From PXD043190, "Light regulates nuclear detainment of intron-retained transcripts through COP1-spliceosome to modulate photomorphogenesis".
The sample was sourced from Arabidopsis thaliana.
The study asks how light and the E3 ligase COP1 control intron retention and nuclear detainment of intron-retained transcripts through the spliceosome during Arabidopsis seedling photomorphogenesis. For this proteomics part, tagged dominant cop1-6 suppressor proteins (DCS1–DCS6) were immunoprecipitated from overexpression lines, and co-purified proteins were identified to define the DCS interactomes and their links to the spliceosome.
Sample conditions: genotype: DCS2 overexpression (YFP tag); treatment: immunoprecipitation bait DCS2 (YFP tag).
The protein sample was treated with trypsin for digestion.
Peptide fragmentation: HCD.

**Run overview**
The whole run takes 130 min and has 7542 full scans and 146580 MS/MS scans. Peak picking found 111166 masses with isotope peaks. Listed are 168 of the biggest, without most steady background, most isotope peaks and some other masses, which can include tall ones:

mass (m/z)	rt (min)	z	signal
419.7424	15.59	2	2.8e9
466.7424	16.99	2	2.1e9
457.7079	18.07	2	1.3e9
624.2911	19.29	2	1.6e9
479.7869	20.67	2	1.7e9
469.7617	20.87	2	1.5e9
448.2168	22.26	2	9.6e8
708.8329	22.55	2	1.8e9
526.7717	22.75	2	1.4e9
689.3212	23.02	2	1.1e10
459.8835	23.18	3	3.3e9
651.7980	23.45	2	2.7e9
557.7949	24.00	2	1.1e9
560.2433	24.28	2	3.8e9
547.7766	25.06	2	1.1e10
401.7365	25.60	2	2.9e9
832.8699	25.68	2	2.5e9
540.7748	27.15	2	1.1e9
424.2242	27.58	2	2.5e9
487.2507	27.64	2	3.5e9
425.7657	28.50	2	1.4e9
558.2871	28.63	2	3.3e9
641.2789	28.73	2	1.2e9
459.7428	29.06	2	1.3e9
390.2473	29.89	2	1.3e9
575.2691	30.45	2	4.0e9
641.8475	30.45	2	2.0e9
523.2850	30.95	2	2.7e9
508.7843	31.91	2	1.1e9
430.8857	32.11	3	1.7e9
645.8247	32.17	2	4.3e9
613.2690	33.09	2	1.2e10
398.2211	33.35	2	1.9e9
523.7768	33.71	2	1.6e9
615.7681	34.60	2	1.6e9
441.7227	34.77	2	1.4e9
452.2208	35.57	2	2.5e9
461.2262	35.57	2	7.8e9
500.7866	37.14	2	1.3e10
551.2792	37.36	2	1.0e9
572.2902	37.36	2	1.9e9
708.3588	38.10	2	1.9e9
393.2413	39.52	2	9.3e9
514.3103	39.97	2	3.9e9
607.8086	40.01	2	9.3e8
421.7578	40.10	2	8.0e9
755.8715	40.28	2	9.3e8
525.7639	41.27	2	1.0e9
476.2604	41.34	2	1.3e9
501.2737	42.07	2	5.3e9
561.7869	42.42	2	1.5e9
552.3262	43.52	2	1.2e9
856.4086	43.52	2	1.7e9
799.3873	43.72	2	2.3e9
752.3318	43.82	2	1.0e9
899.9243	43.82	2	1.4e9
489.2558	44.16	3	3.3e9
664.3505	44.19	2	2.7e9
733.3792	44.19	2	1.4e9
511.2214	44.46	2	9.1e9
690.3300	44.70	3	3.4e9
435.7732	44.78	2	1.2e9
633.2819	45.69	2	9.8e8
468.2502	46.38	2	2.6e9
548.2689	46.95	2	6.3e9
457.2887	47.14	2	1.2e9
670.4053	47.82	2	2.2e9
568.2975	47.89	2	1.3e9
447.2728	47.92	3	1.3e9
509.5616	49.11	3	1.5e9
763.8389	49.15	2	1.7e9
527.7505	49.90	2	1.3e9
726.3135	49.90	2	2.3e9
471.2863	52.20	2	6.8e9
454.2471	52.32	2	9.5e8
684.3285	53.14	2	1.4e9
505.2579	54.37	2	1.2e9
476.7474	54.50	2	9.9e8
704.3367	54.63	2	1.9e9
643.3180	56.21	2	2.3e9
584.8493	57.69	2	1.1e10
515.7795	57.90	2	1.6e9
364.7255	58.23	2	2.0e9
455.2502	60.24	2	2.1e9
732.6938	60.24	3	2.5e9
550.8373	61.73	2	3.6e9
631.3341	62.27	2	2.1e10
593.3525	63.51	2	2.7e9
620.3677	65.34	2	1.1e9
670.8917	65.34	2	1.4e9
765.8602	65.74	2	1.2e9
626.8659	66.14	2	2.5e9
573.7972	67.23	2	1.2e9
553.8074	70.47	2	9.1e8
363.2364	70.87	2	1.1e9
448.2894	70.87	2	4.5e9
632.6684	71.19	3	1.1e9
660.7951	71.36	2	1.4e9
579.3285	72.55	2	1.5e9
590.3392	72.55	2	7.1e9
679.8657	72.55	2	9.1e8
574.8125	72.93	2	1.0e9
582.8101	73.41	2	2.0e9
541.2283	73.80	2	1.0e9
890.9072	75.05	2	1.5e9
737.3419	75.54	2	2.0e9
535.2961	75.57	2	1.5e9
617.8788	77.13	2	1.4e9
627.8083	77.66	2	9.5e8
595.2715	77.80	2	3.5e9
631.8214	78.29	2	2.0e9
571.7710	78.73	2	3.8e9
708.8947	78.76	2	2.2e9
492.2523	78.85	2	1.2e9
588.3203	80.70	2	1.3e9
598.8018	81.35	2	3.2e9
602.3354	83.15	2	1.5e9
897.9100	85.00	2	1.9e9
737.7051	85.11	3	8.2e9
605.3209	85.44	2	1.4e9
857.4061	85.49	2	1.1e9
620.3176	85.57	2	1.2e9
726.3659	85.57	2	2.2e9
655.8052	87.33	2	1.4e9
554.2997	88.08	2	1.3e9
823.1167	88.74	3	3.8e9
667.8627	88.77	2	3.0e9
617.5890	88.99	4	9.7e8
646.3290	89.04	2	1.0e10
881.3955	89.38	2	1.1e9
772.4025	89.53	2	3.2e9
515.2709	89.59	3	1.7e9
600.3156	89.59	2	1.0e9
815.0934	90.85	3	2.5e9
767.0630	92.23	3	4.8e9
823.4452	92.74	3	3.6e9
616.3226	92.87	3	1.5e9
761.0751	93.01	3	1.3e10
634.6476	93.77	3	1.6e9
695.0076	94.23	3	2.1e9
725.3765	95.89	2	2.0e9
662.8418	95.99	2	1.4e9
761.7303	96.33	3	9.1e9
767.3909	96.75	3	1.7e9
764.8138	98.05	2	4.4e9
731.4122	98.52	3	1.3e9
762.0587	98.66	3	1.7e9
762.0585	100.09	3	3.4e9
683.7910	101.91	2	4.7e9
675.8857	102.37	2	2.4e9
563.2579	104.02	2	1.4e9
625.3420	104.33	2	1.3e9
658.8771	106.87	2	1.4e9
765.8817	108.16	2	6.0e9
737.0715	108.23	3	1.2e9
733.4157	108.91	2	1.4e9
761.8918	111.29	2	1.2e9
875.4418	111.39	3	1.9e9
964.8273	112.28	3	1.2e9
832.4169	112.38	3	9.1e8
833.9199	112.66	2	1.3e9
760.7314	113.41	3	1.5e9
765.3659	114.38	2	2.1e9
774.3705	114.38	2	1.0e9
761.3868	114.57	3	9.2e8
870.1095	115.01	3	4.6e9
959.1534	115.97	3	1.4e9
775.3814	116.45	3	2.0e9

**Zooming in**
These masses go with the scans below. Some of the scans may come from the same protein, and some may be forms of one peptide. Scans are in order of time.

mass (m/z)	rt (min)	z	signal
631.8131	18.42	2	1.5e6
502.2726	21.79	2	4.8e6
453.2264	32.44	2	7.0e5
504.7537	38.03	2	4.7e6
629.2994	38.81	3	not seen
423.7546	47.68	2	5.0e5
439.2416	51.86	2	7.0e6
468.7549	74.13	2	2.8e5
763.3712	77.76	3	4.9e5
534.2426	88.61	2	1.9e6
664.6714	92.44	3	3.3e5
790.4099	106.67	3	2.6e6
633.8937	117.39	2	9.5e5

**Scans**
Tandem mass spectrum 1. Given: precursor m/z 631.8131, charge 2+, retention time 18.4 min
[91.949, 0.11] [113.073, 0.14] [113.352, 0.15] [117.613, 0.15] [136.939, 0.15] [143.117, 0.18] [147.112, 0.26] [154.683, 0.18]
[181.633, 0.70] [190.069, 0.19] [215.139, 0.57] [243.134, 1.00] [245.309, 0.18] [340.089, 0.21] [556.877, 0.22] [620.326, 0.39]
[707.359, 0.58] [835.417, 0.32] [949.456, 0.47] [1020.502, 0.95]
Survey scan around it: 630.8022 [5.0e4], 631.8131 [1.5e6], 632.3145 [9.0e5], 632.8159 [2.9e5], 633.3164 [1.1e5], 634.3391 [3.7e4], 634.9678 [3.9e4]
Labelled peaks:
  147.112 y1+ +K
  620.326 y6+
  707.359 y7+ +S
  835.417 y8+ +Q
  949.456 y9+ +N
  1020.502 y10+ +A
  243.134 b2+ +IE
  215.139 a2+
Call: IEANQSGSEVTK
Match confidence: 99%
Source protein: PITH domain-containing protein At3g04780 (At3g04780, Q9SQZ9)

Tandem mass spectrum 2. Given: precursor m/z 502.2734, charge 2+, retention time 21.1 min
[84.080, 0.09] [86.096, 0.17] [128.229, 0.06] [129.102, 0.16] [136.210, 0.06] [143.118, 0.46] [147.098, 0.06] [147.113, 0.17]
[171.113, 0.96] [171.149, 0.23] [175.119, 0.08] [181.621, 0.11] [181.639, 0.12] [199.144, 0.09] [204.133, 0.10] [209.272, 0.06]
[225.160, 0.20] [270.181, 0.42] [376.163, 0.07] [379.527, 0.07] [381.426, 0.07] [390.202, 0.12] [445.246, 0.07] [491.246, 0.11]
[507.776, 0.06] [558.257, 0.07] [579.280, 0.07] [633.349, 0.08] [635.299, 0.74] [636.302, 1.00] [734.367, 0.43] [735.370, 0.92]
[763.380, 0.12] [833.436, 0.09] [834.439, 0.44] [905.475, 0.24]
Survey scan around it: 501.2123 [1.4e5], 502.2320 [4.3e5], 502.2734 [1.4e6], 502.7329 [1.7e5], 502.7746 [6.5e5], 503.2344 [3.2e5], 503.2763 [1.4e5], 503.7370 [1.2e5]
Labelled peaks:
  147.113 y1+ +K
  204.133 y2+ +G
  390.202 y4+ +GE
  491.246 y5+ +T
  635.299 y7+ +GS
  734.367 y8+ +V
  833.436 y9+ +V
  171.113 b2+ +VA
  270.181 b3+ +V
  129.102 y1-H2O+
  143.118 a2+
  171.149 VV-CO internal
  199.144 VV internal
  84.080 immonium K-NH3
Call: VAVVGSTGEGK
Match confidence: 99%
Source protein: ABC transporter C family member 1 (ABCC1, Q9C8G9) (or a close relative)

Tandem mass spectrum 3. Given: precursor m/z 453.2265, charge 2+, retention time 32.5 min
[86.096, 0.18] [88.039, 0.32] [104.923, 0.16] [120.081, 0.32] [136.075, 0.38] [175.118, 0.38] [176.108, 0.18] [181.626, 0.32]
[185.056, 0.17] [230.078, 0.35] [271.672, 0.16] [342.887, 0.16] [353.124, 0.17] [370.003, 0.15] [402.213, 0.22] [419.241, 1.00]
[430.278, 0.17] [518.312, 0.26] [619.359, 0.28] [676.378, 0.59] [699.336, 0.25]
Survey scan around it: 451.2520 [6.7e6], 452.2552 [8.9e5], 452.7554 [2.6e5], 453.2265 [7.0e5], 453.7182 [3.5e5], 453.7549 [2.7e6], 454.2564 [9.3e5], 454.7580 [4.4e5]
Labelled peaks:
  175.118 y1+ +R
  419.241 y3+ +PF
  518.312 y4+ +V
  619.359 y5+ +T
  676.378 y6+ +G
  230.078 b2+ +ND
  402.213 y3-NH3+
  88.039 immonium D
  120.081 immonium F
Call: NDGTVPFR
Match confidence: 99%
Source protein: Protease Do-like 9 (DEGP9, Q9FL12) (or a close relative)

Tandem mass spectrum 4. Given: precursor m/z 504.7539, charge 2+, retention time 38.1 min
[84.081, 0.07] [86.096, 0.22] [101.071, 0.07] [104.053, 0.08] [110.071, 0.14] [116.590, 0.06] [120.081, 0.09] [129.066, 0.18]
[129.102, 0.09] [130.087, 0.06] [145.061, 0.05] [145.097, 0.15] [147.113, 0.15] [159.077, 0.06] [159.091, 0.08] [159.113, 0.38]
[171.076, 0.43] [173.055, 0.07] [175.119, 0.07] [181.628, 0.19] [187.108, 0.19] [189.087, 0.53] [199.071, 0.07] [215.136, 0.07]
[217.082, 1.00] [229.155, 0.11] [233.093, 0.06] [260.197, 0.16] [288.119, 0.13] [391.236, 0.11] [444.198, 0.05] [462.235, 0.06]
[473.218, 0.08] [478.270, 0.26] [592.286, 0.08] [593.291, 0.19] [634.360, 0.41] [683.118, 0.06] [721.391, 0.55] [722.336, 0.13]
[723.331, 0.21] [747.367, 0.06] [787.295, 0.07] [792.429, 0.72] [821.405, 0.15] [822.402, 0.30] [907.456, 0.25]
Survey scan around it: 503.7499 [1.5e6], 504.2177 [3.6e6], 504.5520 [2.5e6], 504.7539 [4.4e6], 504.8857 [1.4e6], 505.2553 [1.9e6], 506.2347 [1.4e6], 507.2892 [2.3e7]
Labelled peaks:
  147.113 y1+ +K
  260.197 y2+ +L
  391.236 y3+ +M
  478.270 y4+ +S
  634.360 y6+ +GV
  721.391 y7+ +S
  792.429 y8+ +A
  907.456 y9+ +D
  217.082 b2+ +TD
  288.119 b3+ +A
  129.102 y1-H2O+
  130.087 y1-NH3+
  199.071 b2-H2O+
  189.087 a2+
  145.061 SG internal
  159.077 AS internal
  159.113 VS-CO internal
  187.108 VS internal
  84.081 immonium K-NH3
  86.096 immonium L/I
  104.053 immonium M
Call: TDASGVSMLK
Match confidence: 99%
Source protein: Nucleic acid-binding, OB-fold-like protein (F24G16.250, Q9M1X8)

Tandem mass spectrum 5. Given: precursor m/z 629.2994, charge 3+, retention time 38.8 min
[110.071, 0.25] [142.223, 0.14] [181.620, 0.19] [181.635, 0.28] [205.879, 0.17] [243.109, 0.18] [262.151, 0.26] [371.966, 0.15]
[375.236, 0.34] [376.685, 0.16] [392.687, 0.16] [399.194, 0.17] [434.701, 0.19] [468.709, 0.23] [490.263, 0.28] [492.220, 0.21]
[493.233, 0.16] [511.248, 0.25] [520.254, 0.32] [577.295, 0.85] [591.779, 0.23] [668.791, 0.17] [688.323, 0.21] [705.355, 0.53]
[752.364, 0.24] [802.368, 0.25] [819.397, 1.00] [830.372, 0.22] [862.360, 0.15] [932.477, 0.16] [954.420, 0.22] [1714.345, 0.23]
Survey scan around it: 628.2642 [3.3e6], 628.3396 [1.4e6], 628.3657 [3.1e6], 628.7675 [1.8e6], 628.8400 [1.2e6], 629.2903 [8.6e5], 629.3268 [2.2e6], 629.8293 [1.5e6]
Labelled peaks:
  262.151 y2+ +SR
  375.236 y3+ +I
  490.263 y4+ +D
  577.295 y5+ +S
  705.355 y6+ +Q
  819.397 y7+ +N
  932.477 y8+ +L
  752.364 b6+
  376.685 b6++
  954.420 b8+ +DS
  688.323 y6-NH3+
  802.368 y7-NH3+
  492.220 b4-H2O+
  468.709 b8-H2O++
  243.109 NQ internal
  110.071 immonium H
Call: HDKEIEDSLNQSDISR
Match confidence: 99%
Source protein: ABC transporter C family member 1 (ABCC1, Q9C8G9)

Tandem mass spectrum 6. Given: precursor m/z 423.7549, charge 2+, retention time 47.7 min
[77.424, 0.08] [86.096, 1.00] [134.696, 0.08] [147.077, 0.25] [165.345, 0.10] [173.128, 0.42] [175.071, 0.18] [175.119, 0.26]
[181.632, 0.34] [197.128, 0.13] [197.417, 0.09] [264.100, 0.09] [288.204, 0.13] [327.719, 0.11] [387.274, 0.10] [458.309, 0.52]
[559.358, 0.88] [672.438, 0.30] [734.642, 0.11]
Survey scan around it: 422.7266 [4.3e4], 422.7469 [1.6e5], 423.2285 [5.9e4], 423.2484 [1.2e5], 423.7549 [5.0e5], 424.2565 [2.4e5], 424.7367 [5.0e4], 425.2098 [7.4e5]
Labelled peaks:
  175.119 y1+ +R
  288.204 y2+ +L
  387.274 y3+ +V
  458.309 y4+ +A
  559.358 y5+ +T
  672.438 y6+ +L
  175.071 b2+ +SS
  327.719 y6-H2O++
  147.077 a2+
  86.096 immonium L/I
Call: SSLTAVLR
Match confidence: 99%
Source protein: ABC transporter C family member 1 (ABCC1, Q9C8G9)

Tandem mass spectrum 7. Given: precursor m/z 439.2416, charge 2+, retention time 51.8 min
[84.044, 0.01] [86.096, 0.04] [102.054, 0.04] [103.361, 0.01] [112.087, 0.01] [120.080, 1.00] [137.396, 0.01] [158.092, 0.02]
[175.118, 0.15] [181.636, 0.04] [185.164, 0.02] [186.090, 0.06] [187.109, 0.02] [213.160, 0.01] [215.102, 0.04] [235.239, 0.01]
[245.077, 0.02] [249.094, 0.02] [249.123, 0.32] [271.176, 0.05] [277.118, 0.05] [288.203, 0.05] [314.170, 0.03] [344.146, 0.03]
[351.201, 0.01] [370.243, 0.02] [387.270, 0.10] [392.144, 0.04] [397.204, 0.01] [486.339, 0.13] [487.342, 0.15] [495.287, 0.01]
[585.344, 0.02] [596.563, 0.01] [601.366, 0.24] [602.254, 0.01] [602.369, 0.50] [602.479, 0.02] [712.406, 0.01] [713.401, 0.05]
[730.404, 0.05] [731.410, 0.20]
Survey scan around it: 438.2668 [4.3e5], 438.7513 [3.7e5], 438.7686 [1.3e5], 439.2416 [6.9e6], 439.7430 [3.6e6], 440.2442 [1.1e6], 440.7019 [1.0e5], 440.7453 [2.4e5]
Labelled peaks:
  175.118 y1+ +R
  288.203 y2+ +L
  387.270 y3+ +V
  486.339 y4+ +V
  601.366 y5+ +D
  730.404 y6+ +E
  277.118 b2+ +FE
  392.144 b3+ +D
  158.092 y1-NH3+
  271.176 y2-NH3+
  370.243 y3-NH3+
  249.123 a2+
  185.164 VL-CO internal
  187.109 DV-CO internal
  213.160 VL internal
  215.102 DV internal
  245.077 ED internal
  314.170 DVV internal
  344.146 EDV internal
  84.044 immonium E-H2O
  86.096 immonium L/I
  102.054 immonium E
  112.087 immonium R-NH3
  120.080 immonium F
Call: FEDVVLR
Match confidence: 99%
Source protein: ABC transporter C family member 1 (ABCC1, Q9C8G9) (or a close relative)

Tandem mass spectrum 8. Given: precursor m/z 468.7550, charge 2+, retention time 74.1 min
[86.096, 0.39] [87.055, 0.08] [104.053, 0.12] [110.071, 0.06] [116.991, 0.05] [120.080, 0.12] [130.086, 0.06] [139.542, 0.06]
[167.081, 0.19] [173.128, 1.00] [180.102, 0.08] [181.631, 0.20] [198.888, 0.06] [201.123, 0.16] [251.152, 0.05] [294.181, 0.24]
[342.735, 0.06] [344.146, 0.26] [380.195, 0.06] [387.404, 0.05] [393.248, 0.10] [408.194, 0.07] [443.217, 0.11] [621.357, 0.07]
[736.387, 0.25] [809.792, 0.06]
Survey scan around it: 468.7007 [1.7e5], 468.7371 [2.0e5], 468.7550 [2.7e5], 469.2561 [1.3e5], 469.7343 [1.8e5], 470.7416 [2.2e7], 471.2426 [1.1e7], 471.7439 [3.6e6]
Labelled peaks:
  294.181 y2+ +FK
  393.248 y3+ +V
  621.357 y5+ +DI
  736.387 y6+ +D
  201.123 b2+ +SL
  130.086 y1-NH3+
  173.128 a2+
  344.146 LDD internal
  443.217 DDIV internal
  86.096 immonium L/I
  120.080 immonium F
Call: SLDDIVFK
Match confidence: 98%
Source protein: Protein disulfide isomerase-like 1-2 (PDIL1-2, Q9SRG3)

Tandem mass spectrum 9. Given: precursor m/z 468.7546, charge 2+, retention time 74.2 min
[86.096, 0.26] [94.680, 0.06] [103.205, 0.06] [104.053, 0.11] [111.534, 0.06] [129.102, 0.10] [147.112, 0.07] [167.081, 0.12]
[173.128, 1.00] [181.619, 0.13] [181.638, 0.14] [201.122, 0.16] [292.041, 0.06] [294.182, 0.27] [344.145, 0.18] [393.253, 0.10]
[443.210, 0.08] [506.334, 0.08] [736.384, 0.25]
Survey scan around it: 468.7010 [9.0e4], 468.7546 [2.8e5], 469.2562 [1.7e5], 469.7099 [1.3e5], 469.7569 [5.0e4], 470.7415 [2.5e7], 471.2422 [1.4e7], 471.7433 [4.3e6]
Same precursor as scan 8 and at about the same time. The peaks in common include scan 8's b2+, y2+, y3+ and y6+.
Labelled peaks:
  147.112 y1+ +K
  294.182 y2+ +F
  393.253 y3+ +V
  506.334 y4+ +I
  736.384 y6+ +DD
  201.122 b2+ +SL
  129.102 y1-H2O+
  173.128 a2+
  344.145 LDD internal
  443.210 DDIV internal
  86.096 immonium L/I
Call: SLDDIVFK
Match confidence: 99%
Source protein: Protein disulfide isomerase-like 1-2 (PDIL1-2, Q9SRG3)

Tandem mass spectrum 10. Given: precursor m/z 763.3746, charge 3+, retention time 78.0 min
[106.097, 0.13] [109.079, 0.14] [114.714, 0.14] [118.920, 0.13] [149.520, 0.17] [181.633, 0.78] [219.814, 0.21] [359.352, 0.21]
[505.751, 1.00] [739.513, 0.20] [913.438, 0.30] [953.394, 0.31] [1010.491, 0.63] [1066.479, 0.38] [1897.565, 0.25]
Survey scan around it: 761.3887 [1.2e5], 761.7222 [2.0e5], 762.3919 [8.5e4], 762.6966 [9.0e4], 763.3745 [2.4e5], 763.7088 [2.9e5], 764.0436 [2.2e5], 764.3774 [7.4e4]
Labelled peaks:
  913.438 y9+
  1010.491 y10+ +P
  505.751 y10++
  953.394 b9+
  1066.479 b10+ +L
Call: SDAAHENVELLVPPEGSVPGDR
Match confidence: 60%
Source protein: Nucleic acid-binding, OB-fold-like protein (F24G16.250, Q9M1X8), if the peptide is right

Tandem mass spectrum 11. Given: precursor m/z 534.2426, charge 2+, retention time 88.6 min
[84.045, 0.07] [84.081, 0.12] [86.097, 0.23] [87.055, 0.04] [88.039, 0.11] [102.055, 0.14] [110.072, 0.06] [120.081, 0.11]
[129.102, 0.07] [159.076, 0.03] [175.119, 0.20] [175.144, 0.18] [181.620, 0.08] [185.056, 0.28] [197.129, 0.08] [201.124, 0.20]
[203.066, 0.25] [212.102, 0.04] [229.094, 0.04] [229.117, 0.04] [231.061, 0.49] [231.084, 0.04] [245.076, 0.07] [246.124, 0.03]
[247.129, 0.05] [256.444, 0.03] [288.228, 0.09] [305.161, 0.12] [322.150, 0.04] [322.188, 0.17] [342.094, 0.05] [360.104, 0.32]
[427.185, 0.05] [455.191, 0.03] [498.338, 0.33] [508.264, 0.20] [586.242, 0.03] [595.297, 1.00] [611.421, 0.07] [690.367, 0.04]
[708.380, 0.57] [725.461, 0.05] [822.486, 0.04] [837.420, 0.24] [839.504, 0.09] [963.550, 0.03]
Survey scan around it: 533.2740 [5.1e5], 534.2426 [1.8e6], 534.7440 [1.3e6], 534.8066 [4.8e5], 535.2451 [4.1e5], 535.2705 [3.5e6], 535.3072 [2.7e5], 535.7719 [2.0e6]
Labelled peaks:
  175.119 y1+ +R
  322.188 y2+ +F
  508.264 y3+ +W
  595.297 y4+ +S
  708.380 y5+ +L
  837.420 y6+ +E
  231.061 b2+ +DD
  360.104 b3+ +E
  305.161 y2-NH3+
  690.367 y5-H2O+
  342.094 b3-H2O+
  88.039 a1+
  203.066 a2+
  201.124 LS internal
  245.076 DE internal
  84.045 immonium E-H2O
  86.097 immonium L/I
  102.055 immonium E
  120.081 immonium F
Call: DDELSWFR
Match confidence: 99%
Source protein: ABC transporter C family member 1 (ABCC1, Q9C8G9) (or a close relative)
Another precursor seems to contribute: DLNNLPLLR, charge 2, m/z 534.31; its peaks: b2+ 229.117, y4+ 498.338, y5+ 611.421, y6+ 725.461, y7+ 839.504

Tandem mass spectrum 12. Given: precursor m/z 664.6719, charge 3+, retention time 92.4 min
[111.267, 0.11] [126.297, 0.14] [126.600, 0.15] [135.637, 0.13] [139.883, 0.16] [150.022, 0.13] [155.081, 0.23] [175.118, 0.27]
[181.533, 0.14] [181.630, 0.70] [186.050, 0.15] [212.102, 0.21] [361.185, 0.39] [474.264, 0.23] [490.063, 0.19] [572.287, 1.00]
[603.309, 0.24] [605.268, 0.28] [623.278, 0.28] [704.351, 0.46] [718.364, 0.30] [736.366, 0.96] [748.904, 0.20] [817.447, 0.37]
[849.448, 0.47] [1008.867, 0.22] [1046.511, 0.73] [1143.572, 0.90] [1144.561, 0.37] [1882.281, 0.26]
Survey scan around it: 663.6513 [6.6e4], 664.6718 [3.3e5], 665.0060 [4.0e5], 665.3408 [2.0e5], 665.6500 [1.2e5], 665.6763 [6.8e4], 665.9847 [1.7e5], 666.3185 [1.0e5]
Labelled peaks:
  175.118 y1+ +R
  361.185 y3+ +GE
  474.264 y4+ +I
  603.309 y5+ +E
  704.351 y6+ +T
  817.447 y7+ +L
  1046.511 y10+ +GGD
  1143.572 y11+ +P
  572.287 y11++
  623.278 b5+
  736.366 b6+ +L
  849.448 b7+ +L
  605.268 b5-H2O+
  718.364 b6-H2O+
  155.081 PG internal
  212.102 PGG internal
Call: QHDLELLPGGDLTEIGER
Match confidence: 99%
Source protein: ABC transporter C family member 1 (ABCC1, Q9C8G9)

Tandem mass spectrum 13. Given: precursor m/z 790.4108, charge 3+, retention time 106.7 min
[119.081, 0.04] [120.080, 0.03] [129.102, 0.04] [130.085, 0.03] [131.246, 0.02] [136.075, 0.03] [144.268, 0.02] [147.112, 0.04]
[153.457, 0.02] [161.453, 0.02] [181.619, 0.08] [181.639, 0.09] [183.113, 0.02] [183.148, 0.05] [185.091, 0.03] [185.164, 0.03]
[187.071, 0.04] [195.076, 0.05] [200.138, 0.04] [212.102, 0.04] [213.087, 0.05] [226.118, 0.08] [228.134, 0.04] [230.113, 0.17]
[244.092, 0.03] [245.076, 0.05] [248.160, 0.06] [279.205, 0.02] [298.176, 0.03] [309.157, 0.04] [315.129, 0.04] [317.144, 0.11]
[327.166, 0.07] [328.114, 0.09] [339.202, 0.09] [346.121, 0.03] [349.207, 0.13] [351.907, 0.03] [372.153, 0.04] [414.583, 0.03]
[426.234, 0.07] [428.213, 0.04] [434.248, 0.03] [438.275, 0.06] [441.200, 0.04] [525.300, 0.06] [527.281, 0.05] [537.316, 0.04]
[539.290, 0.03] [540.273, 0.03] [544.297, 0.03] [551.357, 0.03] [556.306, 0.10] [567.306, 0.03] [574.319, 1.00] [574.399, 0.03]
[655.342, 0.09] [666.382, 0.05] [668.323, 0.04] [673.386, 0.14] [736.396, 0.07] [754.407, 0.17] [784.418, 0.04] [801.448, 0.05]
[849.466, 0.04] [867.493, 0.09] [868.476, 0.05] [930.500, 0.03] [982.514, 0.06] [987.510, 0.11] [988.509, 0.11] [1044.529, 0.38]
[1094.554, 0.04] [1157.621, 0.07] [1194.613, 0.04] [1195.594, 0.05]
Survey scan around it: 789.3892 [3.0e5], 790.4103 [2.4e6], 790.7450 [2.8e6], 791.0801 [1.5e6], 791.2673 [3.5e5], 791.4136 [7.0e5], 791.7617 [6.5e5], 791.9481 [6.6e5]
Labelled peaks:
  147.112 y1+ +K
  248.160 y2+ +T
  349.207 y3+ +T
  574.319 y5+ +PQ
  673.386 y6+ +V
  801.448 y7+ +Q
  987.510 y9+ +GE
  1044.529 y10+ +G
  1157.621 y11+ +L
  230.113 b2+ +TQ
  317.144 b3+ +S
  527.281 b5+ +PI
  655.342 b6+ +Q
  754.407 b7+ +V
  867.493 b8+ +I
  982.514 b9+ +D
  129.102 y1-H2O+
  130.085 y1-NH3+
  556.306 y5-H2O+
  212.102 b2-H2O+
  213.087 b2-NH3+
  736.396 b7-H2O+
  185.091 SP internal
  187.071 GE internal
  200.138 QV-CO internal
  226.118 PQ internal
  228.134 QV internal
  244.092 GGE internal
  245.076 DE internal
  298.176 SPI internal
  309.157 PQT-H2O internal
  315.129 GEQ internal
  327.166 PQT internal
  328.114 DET-H2O internal
  339.202 PIQ internal
  346.121 DET internal
  372.153 GGEQ internal
  426.234 QSPI internal
  428.213 PQTT internal
  551.357 PIQVI internal
  666.382 PIQVID internal
  988.509 y9+ M+1
Call: TQSPIQVIDETLGGEQVPQTTK
Match confidence: 99%
Source protein: Embryo defective 2759 (AN1_LOCUS26616, A0A654GDN5)

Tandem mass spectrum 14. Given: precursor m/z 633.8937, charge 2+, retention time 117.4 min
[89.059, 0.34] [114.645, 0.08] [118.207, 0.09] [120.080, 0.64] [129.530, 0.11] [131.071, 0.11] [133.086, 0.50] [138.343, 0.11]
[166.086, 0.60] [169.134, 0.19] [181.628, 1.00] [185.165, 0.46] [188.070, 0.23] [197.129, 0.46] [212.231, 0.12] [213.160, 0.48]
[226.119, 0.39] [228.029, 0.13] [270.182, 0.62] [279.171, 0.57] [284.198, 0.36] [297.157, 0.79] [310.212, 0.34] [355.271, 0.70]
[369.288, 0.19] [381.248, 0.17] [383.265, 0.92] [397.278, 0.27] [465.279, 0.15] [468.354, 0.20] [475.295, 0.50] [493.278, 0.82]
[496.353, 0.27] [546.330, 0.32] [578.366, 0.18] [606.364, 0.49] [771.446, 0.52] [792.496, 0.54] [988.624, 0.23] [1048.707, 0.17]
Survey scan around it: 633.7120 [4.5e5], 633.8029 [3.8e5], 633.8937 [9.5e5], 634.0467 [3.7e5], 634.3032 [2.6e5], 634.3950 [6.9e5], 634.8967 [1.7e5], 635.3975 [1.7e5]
Labelled peaks:
  166.086 y1+ +F
  279.171 y2+ +L
  475.295 y4+ +PV
  546.330 y5+ +A
  771.446 y7+ +PQ
  213.160 b2+ +VL
  270.182 b3+ +G
  383.265 b4+ +I
  496.353 b5+ +I
  792.496 b8+ +PQA
  988.624 b10+ +PV
  185.165 a2+
  355.271 a4+
  468.354 a5+
  169.134 PV-CO internal
  197.129 PV internal
  226.119 PQ internal
  284.198 LGI internal
  297.157 PQA internal
  310.212 PVL internal
  381.248 GIIP internal
  493.278 PQAPV internal
  606.364 PQAPVL internal
  120.080 immonium F
Call: VLGIIPQAPVLF
Match confidence: 99%
Source protein: ABC transporter C family member 1 (ABCC1, Q9C8G9)

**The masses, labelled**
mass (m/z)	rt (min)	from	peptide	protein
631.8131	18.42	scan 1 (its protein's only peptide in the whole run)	IEANQSGSEVTK	At3g04780 (rests on one peptide)
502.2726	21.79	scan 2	VAVVGSTGEGK	ABCC1 (or a close relative)
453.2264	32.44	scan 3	NDGTVPFR	DEGP9 (or a close relative)
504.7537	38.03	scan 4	TDASGVSMLK	F24G16.250
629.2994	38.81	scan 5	HDKEIEDSLNQSDISR	ABCC1
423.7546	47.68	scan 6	SSLTAVLR	ABCC1
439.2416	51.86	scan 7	FEDVVLR	ABCC1 (or a close relative)
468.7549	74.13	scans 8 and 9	SLDDIVFK	PDIL1-2
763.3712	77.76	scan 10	SDAAHENVELLVPPEGSVPGDR (uncertain)	F24G16.250, if the peptide is right
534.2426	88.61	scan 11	DDELSWFR	ABCC1 (or a close relative)
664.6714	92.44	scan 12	QHDLELLPGGDLTEIGER	ABCC1
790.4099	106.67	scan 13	TQSPIQVIDETLGGEQVPQTTK	Embryo defective 2759 (A0A654GDN5)
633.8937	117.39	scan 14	VLGIIPQAPVLF	ABCC1

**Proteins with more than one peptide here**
- Scans 2, 5, 6, 7, 11, 12 and 14: 7 peptides of ABC transporter C family member 1 (ABCC1, Q9C8G9). These scans cover residues 509-516, 645-655, 719-736, 1186-1193, 1239-1245, 1313-1324 and 1563-1578 of its 1622 residues. 3 of the peptides could also come from a close relative.